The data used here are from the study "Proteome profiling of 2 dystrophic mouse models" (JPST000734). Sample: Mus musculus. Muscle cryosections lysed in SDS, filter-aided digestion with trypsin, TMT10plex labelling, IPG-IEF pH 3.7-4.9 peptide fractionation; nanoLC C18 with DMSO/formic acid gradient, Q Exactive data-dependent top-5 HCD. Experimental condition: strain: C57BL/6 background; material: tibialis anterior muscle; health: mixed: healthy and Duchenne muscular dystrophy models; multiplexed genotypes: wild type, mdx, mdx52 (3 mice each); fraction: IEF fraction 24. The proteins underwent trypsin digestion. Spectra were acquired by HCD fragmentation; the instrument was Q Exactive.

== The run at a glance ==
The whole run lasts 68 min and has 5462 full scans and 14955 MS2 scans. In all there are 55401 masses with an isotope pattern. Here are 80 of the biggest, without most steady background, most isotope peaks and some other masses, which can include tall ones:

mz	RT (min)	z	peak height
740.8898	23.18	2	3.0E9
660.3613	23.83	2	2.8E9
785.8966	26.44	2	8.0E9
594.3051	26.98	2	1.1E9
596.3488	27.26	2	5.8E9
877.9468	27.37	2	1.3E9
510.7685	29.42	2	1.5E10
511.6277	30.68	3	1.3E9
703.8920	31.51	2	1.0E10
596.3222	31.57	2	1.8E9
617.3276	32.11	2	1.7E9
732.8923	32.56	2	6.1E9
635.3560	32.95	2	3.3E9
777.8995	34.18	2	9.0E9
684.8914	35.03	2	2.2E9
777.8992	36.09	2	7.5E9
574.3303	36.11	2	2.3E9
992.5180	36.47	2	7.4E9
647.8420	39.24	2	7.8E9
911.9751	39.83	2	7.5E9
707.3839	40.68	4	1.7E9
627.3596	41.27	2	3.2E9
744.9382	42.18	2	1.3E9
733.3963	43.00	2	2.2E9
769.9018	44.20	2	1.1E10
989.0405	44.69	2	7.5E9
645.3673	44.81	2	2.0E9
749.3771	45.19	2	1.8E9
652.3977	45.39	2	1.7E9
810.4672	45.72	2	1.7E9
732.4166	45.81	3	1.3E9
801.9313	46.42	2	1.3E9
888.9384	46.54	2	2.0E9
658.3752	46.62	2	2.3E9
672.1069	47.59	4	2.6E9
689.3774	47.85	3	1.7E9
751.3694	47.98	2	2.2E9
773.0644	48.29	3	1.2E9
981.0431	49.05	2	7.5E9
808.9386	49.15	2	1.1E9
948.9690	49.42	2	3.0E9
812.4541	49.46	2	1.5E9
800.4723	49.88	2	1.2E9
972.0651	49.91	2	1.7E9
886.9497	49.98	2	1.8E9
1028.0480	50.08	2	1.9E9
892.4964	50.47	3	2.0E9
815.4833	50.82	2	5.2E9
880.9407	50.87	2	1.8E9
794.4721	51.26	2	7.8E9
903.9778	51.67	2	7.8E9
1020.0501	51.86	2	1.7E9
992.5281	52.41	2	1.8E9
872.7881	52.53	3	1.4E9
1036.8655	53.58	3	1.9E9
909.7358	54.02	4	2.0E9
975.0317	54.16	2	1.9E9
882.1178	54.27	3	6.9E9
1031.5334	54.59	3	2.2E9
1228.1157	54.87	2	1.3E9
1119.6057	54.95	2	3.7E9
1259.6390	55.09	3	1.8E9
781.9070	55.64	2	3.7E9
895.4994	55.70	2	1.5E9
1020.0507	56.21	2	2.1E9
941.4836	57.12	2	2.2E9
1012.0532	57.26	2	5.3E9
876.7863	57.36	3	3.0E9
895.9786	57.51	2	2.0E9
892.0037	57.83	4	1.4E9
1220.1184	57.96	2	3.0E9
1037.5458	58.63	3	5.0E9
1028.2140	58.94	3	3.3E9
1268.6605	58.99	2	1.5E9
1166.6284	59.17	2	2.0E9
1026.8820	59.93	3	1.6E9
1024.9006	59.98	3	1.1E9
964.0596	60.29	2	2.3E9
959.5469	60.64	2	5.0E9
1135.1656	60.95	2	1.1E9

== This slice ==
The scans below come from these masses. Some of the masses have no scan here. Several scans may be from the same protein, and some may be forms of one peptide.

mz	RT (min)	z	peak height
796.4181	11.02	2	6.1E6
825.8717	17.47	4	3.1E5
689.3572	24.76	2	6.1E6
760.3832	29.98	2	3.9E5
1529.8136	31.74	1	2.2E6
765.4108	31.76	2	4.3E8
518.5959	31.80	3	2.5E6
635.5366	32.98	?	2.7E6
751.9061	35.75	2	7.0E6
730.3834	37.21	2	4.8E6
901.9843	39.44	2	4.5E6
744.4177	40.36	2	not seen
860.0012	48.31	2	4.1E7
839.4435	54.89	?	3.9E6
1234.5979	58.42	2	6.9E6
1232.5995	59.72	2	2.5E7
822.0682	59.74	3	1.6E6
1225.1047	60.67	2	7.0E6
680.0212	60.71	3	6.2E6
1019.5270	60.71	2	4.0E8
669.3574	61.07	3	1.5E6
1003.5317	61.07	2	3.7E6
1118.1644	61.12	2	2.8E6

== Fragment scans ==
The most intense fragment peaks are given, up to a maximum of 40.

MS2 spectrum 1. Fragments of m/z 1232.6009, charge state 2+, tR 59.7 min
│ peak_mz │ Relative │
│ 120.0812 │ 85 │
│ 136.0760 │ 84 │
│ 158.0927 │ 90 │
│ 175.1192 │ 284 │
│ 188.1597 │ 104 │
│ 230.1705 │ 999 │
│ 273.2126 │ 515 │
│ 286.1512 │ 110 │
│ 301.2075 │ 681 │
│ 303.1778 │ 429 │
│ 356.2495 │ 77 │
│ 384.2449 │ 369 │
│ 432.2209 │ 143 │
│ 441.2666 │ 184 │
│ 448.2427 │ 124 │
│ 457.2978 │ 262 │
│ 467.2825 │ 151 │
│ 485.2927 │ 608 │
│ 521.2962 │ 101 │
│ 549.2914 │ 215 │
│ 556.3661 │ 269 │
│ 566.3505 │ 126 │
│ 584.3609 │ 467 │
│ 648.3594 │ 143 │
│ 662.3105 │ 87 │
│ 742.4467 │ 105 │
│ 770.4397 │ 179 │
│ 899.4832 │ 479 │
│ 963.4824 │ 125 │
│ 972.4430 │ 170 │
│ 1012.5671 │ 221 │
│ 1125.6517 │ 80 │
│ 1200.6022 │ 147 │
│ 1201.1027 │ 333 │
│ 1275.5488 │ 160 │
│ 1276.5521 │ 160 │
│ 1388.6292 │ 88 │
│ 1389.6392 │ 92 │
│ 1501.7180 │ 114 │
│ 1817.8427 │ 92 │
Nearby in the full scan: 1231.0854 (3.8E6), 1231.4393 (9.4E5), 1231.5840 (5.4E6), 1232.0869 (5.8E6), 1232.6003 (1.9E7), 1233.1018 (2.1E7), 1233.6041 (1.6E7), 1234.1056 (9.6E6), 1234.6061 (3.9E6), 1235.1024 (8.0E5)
Fragment assignments:
175.12 → y1
303.18 → y2
432.22 → y3
662.31 → y5
972.44 → y7
1275.55 → y10
1388.63 → y11
1501.72 → y12
301.21 → b1
448.24 → b2
549.29 → b3
648.36 → b4
963.48 → b6
158.09 → y1-NH3
286.15 → y2-NH3
384.24 → b2-CH4SO
485.29 → b3-CH4SO
584.36 → b4-CH4SO
770.44 → b5-CH4SO
899.48 → b6-CH4SO
1012.57 → b7-CH4SO
1125.65 → b8-CH4SO
273.21 → a1
521.30 → a3
1200.60 → precursor-CH4SO++
120.08 → immonium F
136.08 → immonium Y
230.17 → cleaved tag
1201.10 → precursor-CH4SO++ iso1
1276.55 → y10 iso1
1389.64 → y11 iso1
First choice: [TMT6plex]-AM[Oxidation]TVWELISSEYFTEEQR
Reliability: 99%

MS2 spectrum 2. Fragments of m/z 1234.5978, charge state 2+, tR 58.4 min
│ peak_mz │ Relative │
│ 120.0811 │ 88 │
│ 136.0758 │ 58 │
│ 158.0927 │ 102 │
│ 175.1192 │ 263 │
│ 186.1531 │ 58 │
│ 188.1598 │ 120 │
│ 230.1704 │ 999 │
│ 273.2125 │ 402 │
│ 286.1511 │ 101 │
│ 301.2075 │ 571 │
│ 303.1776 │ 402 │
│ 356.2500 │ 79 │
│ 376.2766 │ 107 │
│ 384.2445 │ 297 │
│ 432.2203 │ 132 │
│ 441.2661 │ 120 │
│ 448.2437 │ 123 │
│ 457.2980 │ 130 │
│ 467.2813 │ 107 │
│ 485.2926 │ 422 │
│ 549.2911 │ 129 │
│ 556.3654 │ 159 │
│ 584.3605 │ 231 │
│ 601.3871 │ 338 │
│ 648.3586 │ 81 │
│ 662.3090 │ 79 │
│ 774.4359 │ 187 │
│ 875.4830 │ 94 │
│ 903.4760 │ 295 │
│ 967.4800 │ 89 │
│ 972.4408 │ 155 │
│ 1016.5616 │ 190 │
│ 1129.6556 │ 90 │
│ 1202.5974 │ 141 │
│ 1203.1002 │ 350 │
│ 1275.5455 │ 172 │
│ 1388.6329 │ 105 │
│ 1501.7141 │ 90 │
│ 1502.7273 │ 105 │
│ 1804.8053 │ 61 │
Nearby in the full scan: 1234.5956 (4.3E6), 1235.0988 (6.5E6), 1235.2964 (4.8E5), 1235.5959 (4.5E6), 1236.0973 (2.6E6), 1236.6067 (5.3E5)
Compared with scan 1, this peptide measures about 3.99 Da heavier. Shared peaks include that scan's y1, y2, y3, y5, y7, y10, y11 and y12. Moved by the same mass: scan 1's b6 to 967.48.
Fragment assignments:
175.12 → y1
303.18 → y2
432.22 → y3
662.31 → y5
972.44 → y7
1275.55 → y10
1388.63 → y11
1501.71 → y12
301.21 → b1
448.24 → b2
549.29 → b3
648.36 → b4
967.48 → b6
158.09 → y1-NH3
286.15 → y2-NH3
384.24 → b2-CH4SO
485.29 → b3-CH4SO
584.36 → b4-CH4SO
774.44 → b5-CH4SO
903.48 → b6-CH4SO
1016.56 → b7-CH4SO
273.21 → a1
1202.60 → precursor-CH4SO++
120.08 → immonium F
136.08 → immonium Y
230.17 → cleaved tag
1203.10 → precursor-CH4SO++ iso1
1502.73 → y12 iso1
First choice: [TMT6plex]-AM[Oxidation]TVW[Trp->Kynurenin]ELISSEYFTEEQR
Reliability: 90%

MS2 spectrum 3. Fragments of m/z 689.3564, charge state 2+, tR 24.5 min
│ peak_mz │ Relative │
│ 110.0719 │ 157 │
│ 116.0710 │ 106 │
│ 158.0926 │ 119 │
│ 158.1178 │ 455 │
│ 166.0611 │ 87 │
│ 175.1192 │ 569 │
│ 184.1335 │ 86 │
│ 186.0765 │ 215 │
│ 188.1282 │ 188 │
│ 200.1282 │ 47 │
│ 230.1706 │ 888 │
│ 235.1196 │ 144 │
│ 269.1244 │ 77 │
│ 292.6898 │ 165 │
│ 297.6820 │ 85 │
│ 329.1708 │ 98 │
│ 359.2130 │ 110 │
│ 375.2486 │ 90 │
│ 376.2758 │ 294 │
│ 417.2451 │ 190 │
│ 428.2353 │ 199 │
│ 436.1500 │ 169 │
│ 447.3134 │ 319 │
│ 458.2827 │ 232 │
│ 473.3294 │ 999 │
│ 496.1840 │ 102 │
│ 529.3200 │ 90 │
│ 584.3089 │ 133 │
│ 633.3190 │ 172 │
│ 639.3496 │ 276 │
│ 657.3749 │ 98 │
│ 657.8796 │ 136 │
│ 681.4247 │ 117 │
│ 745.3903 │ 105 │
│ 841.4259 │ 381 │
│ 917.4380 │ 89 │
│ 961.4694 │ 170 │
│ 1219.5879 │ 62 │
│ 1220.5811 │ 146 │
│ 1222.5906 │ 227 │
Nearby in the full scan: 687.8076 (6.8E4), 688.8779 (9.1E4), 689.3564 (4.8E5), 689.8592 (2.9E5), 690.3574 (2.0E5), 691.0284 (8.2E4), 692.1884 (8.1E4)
Fragment assignments:
175.12 → y1
417.25 → y3
633.32 → y5
458.28 → b1
529.32 → b2
745.39 → b4
961.47 → b6
158.09 → y1-NH3
230.17 → cleaved tag
First choice: [TMT6plex]-K[Succinyl]ASESELER
Reliability: 90%

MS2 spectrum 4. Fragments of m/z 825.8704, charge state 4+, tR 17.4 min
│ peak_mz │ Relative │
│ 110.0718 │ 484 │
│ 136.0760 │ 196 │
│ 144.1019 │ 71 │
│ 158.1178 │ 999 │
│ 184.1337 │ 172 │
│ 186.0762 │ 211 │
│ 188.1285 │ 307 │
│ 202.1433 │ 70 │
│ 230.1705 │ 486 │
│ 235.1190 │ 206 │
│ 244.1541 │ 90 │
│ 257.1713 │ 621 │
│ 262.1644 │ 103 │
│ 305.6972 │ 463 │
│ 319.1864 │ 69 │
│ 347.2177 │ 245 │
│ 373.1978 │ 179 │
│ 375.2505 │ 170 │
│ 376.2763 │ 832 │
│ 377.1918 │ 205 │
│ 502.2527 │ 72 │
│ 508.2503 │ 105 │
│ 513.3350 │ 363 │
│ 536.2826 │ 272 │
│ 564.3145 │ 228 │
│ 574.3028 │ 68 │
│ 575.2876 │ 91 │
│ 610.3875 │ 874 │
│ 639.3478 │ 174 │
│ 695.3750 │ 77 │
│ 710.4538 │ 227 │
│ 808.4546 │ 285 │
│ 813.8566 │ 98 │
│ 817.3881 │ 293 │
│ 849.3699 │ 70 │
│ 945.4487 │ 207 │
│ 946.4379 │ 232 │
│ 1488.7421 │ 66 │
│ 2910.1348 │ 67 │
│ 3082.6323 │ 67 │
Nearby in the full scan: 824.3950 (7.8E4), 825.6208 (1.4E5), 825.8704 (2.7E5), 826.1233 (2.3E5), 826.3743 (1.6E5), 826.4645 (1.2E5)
Fragment assignments:
376.28 → y1
513.34 → y2
257.17 → y2++
610.39 → y3
305.70 → y3++
502.25 → y6++
574.30 → b3
817.39 → b6
946.44 → b7
813.86 → b17++
849.37 → b18++
235.12 → int PH
110.07 → immonium H
136.08 → immonium Y
230.17 → cleaved tag
First choice: [TMT6plex]-TENAGDQ[Deamidated]HGGGGGGGSGAAGGGGGENYDDPHK[TMT6plex] at M+1
Reliability: 75%
Close rivals: [TMT6plex]-TENAGDQ[Deamidated]HGGGGGGGSGAAGGGGGEN[Deamidated]YDDPHK[TMT6plex], probability 5%; [TMT6plex]-TENAGDQHGGGGGGGSGAAGGGGGEN[Deamidated]YDDPHK[TMT6plex] at M+1, probability 5%
The 1 Da shift has two readings: isotope or deamidation.

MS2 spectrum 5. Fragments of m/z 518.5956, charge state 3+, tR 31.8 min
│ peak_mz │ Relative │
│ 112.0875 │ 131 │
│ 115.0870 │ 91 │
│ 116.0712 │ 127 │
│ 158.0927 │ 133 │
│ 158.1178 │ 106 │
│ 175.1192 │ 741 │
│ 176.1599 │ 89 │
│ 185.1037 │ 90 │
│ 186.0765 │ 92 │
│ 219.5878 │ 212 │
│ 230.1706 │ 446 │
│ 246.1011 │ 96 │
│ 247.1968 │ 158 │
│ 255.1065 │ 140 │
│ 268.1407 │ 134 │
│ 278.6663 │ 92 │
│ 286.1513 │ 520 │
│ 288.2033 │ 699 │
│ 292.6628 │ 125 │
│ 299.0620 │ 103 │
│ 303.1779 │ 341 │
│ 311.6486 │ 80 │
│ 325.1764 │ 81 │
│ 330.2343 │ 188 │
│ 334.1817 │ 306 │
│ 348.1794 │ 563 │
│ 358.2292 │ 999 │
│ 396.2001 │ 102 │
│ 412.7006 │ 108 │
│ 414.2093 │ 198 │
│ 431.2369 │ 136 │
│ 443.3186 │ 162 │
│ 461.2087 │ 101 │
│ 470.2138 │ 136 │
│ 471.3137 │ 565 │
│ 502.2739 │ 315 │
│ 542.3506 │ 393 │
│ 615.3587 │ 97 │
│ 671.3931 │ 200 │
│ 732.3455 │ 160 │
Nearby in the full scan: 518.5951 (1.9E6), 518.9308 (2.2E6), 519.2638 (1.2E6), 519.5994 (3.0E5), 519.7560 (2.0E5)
Fragment assignments:
175.12 → y1
303.18 → y2
431.24 → y3
502.27 → y4
615.36 → y5
358.23 → b1
471.31 → b2
542.35 → b3
158.09 → y1-NH3
286.15 → y2-NH3
414.21 → y3-NH3
330.23 → a1
443.32 → a2
112.09 → immonium R-NH3
230.17 → cleaved tag
First choice: [TMT6plex]-QLAEEDLAQQR and an aluminium ion in place of three protons (+23.958 Da), position not fixed by the fragments
Reliability: 90%

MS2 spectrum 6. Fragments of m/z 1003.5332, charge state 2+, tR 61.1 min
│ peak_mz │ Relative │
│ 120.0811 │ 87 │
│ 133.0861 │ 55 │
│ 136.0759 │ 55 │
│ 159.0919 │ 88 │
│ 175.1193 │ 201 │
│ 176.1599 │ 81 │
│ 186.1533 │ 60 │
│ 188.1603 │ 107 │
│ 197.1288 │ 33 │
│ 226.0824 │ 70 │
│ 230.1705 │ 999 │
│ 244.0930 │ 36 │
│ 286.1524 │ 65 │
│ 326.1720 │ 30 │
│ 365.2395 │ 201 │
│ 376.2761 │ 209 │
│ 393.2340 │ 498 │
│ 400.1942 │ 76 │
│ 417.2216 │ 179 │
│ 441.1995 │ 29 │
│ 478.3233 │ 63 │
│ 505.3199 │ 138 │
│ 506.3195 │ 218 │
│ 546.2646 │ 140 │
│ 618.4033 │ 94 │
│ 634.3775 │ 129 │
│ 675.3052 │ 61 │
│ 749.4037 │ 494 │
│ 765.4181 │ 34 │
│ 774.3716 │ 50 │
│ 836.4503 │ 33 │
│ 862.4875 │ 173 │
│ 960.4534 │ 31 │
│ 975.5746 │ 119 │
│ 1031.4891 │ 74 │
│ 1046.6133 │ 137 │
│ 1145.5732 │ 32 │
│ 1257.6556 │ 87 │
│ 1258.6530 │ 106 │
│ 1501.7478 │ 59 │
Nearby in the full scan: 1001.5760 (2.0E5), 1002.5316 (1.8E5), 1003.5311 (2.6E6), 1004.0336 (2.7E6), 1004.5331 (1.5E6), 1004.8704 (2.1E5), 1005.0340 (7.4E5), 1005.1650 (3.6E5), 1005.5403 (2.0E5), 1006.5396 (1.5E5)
Fragment assignments:
175.12 → y1
417.22 → y3
546.26 → y4
675.31 → y5
774.37 → y6
960.45 → y7
1031.49 → y8
1257.66 → y10
393.23 → b1
506.32 → b2
634.38 → b3
749.40 → b4
862.49 → b5
975.57 → b6
1046.61 → b7
286.15 → y2-NH3
400.19 → y3-NH3
365.24 → a1
478.32 → a2
244.09 → int QD
136.08 → immonium Y
159.09 → immonium W
230.17 → cleaved tag
1258.65 → y10 iso1
First choice: [TMT6plex]-YLQDLLAWVEENQR
Reliability: 99%

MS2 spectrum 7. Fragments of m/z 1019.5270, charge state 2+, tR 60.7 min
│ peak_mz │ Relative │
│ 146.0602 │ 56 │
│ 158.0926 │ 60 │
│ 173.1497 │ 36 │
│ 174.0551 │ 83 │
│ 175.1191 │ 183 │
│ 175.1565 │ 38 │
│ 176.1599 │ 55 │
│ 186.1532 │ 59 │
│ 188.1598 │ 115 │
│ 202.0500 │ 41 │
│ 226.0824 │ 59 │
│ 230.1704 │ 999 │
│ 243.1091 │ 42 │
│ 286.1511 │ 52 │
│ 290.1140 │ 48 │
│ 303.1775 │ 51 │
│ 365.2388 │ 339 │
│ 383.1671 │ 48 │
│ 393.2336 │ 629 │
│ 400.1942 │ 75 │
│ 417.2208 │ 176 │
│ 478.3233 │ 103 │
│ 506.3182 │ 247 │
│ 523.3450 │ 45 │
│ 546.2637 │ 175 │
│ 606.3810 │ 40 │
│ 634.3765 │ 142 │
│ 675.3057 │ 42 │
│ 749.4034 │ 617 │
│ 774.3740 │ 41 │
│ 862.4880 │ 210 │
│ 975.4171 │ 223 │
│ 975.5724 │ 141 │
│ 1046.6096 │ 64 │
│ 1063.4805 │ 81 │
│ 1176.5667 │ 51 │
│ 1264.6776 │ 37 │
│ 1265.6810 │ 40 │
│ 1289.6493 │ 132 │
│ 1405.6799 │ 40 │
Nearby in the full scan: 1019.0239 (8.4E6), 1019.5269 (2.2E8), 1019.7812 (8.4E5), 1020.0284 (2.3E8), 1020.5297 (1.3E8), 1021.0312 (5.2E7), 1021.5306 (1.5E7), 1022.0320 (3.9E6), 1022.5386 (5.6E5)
Compared with scan 6, the neutral mass is about 31.99 Da heavier. Recurring here: that scan's b5, b6, b7, y1, y3, y4, y5 and y6. Moved by the same mass: scan 6's y8 to 1063.48, y10 to 1289.65.
Fragment assignments:
175.12 → y1
303.18 → y2
417.22 → y3
546.26 → y4
675.31 → y5
774.37 → y6
1063.48 → y8
1176.57 → y9
1289.65 → y10
393.23 → b1
506.32 → b2
634.38 → b3
749.40 → b4
862.49 → b5
975.57 → b6
1046.61 → b7
1264.68 → b8
158.09 → y1-NH3
286.15 → y2-NH3
400.19 → y3-NH3
975.42 → y7-NH3
365.24 → a1
478.32 → a2
606.38 → a3
243.11 → int NQ
290.11 → int AW[Dioxidation]
230.17 → cleaved tag
1265.68 → b8 iso1
First choice: [TMT6plex]-YLQDLLAW[Dioxidation]VEENQR
Reliability: 90%

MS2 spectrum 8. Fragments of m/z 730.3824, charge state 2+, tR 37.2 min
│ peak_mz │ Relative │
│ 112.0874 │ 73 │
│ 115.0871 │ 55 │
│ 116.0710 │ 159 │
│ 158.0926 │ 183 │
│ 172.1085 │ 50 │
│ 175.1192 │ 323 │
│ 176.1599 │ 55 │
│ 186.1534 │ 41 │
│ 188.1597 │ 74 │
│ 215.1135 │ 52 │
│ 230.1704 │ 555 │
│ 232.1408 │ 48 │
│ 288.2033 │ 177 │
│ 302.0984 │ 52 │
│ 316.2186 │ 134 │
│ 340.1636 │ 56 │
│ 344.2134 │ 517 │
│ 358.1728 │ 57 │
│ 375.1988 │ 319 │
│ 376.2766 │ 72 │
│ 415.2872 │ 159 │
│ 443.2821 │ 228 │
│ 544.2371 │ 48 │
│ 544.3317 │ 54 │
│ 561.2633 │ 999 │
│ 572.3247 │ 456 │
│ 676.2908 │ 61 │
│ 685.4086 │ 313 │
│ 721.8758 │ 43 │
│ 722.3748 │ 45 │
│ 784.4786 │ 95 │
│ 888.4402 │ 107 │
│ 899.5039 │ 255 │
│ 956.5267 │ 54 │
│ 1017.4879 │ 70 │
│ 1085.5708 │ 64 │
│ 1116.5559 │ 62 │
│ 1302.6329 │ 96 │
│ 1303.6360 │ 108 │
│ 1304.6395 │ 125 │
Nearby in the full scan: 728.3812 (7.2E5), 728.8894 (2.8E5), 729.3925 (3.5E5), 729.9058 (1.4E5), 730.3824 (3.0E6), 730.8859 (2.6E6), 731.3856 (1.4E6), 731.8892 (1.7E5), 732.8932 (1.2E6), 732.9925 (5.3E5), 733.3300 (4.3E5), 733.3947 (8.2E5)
Fragment assignments:
175.12 → y1
232.14 → y2
375.20 → y3
561.26 → y5
676.29 → y6
888.44 → y8
1017.49 → y9
1116.56 → y10
344.21 → b1
443.28 → b2
572.32 → b3
685.41 → b4
784.48 → b5
899.50 → b6
956.53 → b7
1085.57 → b8
158.09 → y1-NH3
215.11 → y2-NH3
358.17 → y3-NH3
544.24 → y5-NH3
316.22 → a1
415.29 → a2
544.33 → a3
721.88 → precursor-NH3++
302.10 → int DGE
112.09 → immonium R-NH3
230.17 → cleaved tag
722.37 → precursor-NH3++ iso1
First choice: [TMT6plex]-NVELVDGEE[Methyl]GR
Reliability: 90%

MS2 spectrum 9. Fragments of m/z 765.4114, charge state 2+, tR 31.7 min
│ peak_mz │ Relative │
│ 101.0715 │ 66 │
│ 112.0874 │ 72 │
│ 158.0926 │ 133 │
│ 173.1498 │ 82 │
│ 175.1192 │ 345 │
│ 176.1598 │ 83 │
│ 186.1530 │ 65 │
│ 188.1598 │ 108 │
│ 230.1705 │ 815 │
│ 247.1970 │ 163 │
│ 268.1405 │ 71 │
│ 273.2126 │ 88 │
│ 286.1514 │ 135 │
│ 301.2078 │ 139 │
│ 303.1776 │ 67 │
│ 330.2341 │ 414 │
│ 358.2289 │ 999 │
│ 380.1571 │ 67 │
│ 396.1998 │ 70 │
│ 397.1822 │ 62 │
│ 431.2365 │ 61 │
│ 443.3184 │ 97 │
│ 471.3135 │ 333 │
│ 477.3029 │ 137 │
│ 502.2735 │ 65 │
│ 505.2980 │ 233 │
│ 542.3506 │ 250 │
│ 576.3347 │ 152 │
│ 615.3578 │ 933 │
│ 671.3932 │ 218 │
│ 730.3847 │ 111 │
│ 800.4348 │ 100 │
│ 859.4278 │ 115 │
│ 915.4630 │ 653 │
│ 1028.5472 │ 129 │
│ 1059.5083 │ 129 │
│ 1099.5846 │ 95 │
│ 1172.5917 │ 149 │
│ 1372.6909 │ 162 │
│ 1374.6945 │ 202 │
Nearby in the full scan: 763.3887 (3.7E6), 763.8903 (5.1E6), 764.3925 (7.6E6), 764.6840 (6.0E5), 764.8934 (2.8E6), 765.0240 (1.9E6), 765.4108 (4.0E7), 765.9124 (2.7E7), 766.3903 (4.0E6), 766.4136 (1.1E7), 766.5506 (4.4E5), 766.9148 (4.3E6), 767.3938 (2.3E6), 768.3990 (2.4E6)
Against scan 5, the neutral mass is about 23.96 Da lighter. Shared peaks include scan 5's b1, b2, b3, y1, y2, y3, y4 and y5.
Fragment assignments:
175.12 → y1
303.18 → y2
431.24 → y3
502.27 → y4
615.36 → y5
730.38 → y6
859.43 → y7
1059.51 → y9
1172.59 → y10
358.23 → b1
471.31 → b2
542.35 → b3
671.39 → b4
800.43 → b5
915.46 → b6
1028.55 → b7
1099.58 → b8
158.09 → y1-NH3
286.15 → y2-NH3
330.23 → a1
443.32 → a2
101.07 → immonium Q
112.09 → immonium R-NH3
230.17 → cleaved tag
First choice: [TMT6plex]-QLAEEDLAQQR
Reliability: 99%

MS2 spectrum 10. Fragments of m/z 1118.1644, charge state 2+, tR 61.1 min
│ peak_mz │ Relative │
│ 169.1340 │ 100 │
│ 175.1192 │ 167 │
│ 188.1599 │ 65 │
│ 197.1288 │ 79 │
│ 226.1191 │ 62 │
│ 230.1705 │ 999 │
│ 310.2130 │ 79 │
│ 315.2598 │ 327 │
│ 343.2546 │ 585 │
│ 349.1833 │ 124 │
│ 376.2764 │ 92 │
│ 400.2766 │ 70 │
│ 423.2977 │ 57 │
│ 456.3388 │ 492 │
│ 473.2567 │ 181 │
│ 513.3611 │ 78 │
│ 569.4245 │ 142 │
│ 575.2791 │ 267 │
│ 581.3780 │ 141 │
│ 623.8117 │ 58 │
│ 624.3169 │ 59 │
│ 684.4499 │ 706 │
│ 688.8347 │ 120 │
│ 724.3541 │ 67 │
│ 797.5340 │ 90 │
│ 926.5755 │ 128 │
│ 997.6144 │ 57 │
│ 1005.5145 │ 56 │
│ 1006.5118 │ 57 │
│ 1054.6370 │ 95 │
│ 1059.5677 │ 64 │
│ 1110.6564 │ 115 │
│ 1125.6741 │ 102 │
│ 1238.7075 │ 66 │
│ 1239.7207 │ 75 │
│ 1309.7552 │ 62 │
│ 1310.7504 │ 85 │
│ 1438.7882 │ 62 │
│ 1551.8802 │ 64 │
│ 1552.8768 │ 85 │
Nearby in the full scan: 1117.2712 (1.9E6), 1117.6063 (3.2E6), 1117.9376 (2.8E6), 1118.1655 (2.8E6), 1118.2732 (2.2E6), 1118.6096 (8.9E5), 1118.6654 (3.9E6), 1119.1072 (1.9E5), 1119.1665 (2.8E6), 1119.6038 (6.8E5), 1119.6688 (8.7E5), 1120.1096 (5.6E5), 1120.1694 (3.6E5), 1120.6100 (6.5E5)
Fragment assignments:
175.12 → y1
349.18 → y3
575.28 → y5
1110.66 → y10
1238.71 → y12
1309.76 → y13
1438.79 → y14
1551.88 → y15
343.25 → b1
456.34 → b2
569.42 → b3
684.45 → b4
797.53 → b5
926.58 → b6
997.61 → b7
1054.64 → b8
1125.67 → b9
315.26 → a1
169.13 → int PV-CO
197.13 → int PV
226.12 → int GAP
310.21 → int PVL
423.30 → int PVLL
230.17 → cleaved tag
1239.72 → y12 iso1
1310.75 → y13 iso1
1552.88 → y15 iso1
First choice: [TMT6plex]-ILLDIEAGAPVLLIPESSR
Reliability: 99%

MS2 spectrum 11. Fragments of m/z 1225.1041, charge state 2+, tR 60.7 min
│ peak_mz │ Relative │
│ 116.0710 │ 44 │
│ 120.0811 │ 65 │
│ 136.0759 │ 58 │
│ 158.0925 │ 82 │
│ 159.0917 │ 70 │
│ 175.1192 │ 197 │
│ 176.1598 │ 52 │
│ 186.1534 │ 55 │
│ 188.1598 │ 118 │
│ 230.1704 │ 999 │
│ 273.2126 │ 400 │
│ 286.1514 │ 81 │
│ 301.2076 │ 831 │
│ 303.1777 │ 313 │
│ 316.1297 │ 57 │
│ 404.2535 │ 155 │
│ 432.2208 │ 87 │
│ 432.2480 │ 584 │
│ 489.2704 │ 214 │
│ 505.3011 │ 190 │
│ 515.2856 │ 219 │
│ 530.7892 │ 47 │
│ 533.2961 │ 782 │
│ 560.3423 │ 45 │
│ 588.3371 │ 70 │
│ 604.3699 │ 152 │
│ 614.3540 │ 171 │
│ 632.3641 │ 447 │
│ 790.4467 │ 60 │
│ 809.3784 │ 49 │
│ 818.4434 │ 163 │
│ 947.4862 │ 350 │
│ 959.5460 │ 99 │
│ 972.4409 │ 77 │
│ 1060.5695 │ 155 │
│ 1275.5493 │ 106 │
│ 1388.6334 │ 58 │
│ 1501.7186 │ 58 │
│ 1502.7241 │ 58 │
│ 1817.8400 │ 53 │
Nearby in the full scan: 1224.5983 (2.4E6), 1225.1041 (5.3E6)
Fragment assignments:
175.12 → y1
303.18 → y2
432.22 → y3
809.38 → y6
972.44 → y7
1275.55 → y10
1388.63 → y11
1501.72 → y12
301.21 → b1
432.25 → b2
533.30 → b3
632.36 → b4
818.44 → b5
947.49 → b6
1060.57 → b7
158.09 → y1-NH3
286.15 → y2-NH3
515.29 → b3-H2O
614.35 → b4-H2O
273.21 → a1
404.25 → a2
505.30 → a3
604.37 → a4
790.45 → a5
316.13 → int WE
120.08 → immonium F
136.08 → immonium Y
159.09 → immonium W
230.17 → cleaved tag
1502.72 → y12 iso1
First choice: [TMT6plex]-AMTVWELISSEYFTEEQR at M+1
Reliability: 99%

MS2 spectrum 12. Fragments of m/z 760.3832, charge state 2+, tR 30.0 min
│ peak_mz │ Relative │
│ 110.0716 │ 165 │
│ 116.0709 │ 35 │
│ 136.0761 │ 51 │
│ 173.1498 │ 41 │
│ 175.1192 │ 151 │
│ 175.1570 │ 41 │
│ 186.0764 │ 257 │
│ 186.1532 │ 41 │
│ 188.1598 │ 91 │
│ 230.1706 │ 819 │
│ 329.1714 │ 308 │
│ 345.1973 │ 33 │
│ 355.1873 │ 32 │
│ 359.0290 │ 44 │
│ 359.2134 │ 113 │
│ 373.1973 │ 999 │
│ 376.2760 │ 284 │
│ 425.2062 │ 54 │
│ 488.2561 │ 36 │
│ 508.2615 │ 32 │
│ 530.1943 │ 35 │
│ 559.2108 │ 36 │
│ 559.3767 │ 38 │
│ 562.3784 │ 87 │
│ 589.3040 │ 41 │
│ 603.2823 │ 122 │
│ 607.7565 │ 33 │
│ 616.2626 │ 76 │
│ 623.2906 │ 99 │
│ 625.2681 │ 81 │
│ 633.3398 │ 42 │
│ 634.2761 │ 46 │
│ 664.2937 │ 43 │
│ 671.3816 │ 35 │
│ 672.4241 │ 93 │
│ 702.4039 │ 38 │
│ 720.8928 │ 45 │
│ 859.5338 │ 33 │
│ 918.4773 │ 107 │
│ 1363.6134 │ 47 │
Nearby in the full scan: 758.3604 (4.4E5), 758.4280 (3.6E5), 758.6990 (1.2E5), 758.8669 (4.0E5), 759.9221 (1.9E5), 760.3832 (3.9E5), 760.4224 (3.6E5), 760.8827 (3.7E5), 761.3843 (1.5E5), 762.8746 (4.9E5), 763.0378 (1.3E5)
Fragment assignments: -
First choice: unidentified

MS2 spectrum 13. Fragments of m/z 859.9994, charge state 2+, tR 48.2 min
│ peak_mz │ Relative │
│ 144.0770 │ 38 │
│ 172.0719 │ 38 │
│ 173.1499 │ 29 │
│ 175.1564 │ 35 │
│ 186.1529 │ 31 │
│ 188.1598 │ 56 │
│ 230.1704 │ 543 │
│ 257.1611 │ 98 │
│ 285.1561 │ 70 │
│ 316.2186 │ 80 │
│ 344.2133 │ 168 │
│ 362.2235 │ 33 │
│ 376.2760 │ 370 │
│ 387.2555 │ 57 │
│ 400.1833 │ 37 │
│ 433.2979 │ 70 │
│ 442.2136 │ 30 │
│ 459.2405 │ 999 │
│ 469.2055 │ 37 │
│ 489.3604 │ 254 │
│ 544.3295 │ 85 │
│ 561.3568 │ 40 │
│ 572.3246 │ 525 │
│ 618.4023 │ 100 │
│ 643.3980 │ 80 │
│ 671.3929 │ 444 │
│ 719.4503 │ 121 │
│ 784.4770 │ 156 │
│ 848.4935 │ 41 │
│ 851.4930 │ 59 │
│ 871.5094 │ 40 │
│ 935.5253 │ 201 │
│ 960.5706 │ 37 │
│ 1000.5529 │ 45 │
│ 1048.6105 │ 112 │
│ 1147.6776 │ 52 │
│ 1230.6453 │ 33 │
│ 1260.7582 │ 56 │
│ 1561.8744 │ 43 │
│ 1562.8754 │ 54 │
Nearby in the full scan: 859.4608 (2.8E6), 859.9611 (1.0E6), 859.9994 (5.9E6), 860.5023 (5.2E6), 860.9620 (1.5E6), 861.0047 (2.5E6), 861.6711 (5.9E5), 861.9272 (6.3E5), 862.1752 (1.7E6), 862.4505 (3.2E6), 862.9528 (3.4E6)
Fragment assignments:
376.28 → y1
489.36 → y2
618.40 → y3
719.45 → y4
848.49 → y5
935.53 → y6
1048.61 → y7
1147.68 → y8
1260.76 → y9
344.21 → b1
459.24 → b2
572.32 → b3
671.39 → b4
784.48 → b5
871.51 → b6
1000.55 → b7
1230.65 → b9
442.21 → b2-NH3
316.22 → a1
544.33 → a3
643.40 → a4
851.49 → precursor-NH3++
230.17 → cleaved tag
First choice: [TMT6plex]-NDLVISETELK[TMT6plex]
Reliability: 99%

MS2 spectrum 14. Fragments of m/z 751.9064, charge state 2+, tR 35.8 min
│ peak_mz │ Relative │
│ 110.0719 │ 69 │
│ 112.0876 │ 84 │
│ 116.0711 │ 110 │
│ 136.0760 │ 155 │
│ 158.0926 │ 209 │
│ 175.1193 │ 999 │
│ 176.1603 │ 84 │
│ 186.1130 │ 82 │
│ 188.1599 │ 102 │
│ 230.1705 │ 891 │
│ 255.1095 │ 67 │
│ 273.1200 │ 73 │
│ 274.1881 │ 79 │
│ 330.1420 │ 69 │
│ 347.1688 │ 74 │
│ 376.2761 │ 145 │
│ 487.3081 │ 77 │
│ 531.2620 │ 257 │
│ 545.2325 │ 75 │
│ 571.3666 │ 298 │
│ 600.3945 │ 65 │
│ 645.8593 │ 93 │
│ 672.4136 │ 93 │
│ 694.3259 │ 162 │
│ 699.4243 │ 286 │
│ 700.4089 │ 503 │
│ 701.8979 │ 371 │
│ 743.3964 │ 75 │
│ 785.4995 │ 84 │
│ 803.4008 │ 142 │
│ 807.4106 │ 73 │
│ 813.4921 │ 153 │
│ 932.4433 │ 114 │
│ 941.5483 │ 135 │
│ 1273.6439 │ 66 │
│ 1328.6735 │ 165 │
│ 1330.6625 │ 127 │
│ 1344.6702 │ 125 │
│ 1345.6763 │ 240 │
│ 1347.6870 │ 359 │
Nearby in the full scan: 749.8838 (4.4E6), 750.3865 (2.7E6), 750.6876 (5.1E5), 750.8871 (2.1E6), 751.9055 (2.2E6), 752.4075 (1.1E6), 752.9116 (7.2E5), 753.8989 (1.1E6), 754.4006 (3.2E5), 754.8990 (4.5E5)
Fragment assignments:
175.12 → y1
347.17 → y3
803.40 → y7
932.44 → y8
571.37 → b2
700.41 → b3
813.49 → b4
941.55 → b5
158.09 → y1-NH3
273.12 → y2-NH3
330.14 → y3-NH3
545.23 → y5-NH3
672.41 → a3
785.50 → a4
743.40 → precursor-NH3++
112.09 → immonium R-NH3
230.17 → cleaved tag
First choice: [TMT6plex]-IK[Succinyl]EIQNTGDR
Reliability: 90%

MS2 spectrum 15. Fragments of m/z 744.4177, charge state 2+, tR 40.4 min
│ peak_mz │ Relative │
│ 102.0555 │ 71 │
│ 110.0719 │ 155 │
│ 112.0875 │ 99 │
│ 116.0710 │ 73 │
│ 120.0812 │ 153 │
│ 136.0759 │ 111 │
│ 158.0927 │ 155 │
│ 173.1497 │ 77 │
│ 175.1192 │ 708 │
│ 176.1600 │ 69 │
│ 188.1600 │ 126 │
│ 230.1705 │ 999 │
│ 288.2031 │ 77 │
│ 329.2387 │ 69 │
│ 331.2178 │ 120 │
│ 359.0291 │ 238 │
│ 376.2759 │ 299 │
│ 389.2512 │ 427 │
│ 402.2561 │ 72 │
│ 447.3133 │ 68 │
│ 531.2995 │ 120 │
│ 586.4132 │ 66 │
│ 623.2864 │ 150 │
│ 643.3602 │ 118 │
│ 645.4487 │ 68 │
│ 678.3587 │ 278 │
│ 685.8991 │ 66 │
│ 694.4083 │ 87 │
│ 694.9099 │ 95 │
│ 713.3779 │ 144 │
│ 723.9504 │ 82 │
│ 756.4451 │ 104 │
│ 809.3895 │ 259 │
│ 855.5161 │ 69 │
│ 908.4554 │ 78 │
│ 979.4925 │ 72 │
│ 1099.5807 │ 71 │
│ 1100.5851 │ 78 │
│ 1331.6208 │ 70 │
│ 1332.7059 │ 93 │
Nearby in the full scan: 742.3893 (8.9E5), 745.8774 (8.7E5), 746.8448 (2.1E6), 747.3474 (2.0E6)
Fragment assignments:
175.12 → y1
288.20 → y2
389.25 → y3
643.36 → b3
756.45 → b4
855.52 → b5
1099.58 → b7
158.09 → y1-NH3
102.06 → immonium E
112.09 → immonium R-NH3
230.17 → cleaved tag
1100.59 → b7 iso1
First choice: [TMT6plex]-QK[Succinyl]GLVEDTLR
Reliability: 85%

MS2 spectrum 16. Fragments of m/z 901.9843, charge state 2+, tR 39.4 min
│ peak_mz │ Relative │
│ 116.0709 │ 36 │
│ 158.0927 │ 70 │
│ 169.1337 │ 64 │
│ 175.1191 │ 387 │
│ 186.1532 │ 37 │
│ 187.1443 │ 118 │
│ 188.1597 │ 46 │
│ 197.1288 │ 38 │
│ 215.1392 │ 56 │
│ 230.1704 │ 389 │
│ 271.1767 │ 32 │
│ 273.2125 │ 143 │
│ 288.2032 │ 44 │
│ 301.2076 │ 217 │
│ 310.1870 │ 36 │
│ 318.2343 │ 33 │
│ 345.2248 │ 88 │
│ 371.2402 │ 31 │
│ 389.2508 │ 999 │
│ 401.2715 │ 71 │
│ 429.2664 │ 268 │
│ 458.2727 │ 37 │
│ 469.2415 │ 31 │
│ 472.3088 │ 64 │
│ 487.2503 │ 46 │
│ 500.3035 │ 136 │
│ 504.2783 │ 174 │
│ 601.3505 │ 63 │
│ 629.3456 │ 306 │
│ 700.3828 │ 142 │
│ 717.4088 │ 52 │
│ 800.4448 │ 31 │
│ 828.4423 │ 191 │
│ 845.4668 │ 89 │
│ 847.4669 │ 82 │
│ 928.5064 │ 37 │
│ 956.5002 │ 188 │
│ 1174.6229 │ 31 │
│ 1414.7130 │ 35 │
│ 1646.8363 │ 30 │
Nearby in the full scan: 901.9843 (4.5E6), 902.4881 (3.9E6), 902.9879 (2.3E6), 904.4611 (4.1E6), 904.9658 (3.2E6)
Fragment assignments:
175.12 → y1
288.20 → y2
389.25 → y3
504.28 → y4
847.47 → y7
1174.62 → y10
301.21 → b1
429.27 → b2
500.30 → b3
629.35 → b4
700.38 → b5
828.44 → b6
956.50 → b7
1414.71 → b11
158.09 → y1-NH3
271.18 → y2-NH3
371.24 → y3-H2O
487.25 → y4-NH3
273.21 → a1
401.27 → a2
472.31 → a3
601.35 → a4
800.44 → a6
928.51 → a7
169.13 → int PV-CO
187.14 → int TL-CO
197.13 → int PV
215.14 → int TL
230.17 → cleaved tag
First choice: [TMT6plex]-AQAEAQQPVFN[Deamidated]TLR
Reliability: 99%

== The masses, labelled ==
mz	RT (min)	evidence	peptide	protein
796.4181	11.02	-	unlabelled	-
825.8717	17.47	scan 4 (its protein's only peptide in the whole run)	[TMT6plex]-TENAGDQ[Deamidated]HGGGGGGGSGAAGGGGGENYDDPHK[TMT6plex] at M+1 (uncertain)	Hnrnpl (rests on one peptide)
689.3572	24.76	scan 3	[TMT6plex]-K[Succinyl]ASESELER	Plec
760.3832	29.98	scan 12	unlabelled	-
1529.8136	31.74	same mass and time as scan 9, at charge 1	[TMT6plex]-QLAEEDLAQQR	Plec
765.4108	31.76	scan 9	[TMT6plex]-QLAEEDLAQQR	Plec
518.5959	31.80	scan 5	[TMT6plex]-QLAEEDLAQQR with an aluminium ion in place of three protons (+23.958 Da); the site is not settled	Plec
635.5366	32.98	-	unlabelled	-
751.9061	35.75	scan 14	[TMT6plex]-IK[Succinyl]EIQNTGDR	Plec
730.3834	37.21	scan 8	[TMT6plex]-NVELVDGEE[Methyl]GR	Hk2
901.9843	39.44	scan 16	[TMT6plex]-AQAEAQQPVFN[Deamidated]TLR	Plec
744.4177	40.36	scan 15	[TMT6plex]-QK[Succinyl]GLVEDTLR	Plec
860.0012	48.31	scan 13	[TMT6plex]-NDLVISETELK[TMT6plex]	Cap2
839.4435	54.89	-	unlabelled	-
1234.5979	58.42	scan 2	[TMT6plex]-AM[Oxidation]TVW[Trp->Kynurenin]ELISSEYFTEEQR	Plec
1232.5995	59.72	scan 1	[TMT6plex]-AM[Oxidation]TVWELISSEYFTEEQR	Plec
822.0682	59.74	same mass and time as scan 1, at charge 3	[TMT6plex]-AM[Oxidation]TVWELISSEYFTEEQR	Plec
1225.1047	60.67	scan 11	[TMT6plex]-AMTVWELISSEYFTEEQR at M+1	Plec
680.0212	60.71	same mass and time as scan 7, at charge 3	[TMT6plex]-YLQDLLAW[Dioxidation]VEENQR	Plec
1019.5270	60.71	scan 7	[TMT6plex]-YLQDLLAW[Dioxidation]VEENQR	Plec
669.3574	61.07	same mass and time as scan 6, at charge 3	[TMT6plex]-YLQDLLAWVEENQR	Plec
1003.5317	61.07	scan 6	[TMT6plex]-YLQDLLAWVEENQR	Plec
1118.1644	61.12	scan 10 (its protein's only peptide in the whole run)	[TMT6plex]-ILLDIEAGAPVLLIPESSR	Vps13d (rests on one peptide)

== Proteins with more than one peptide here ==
- Scans 1, 2, 3, 5, 6, 7, 9, 11, 14, 15 and 16: 7 peptides of Plectin (Plec, Q9QXS1). These scans cover residues 669-682, 817-826, 1282-1295, 2045-2063, 2440-2450 and 3394-3411 of its 4691 residues.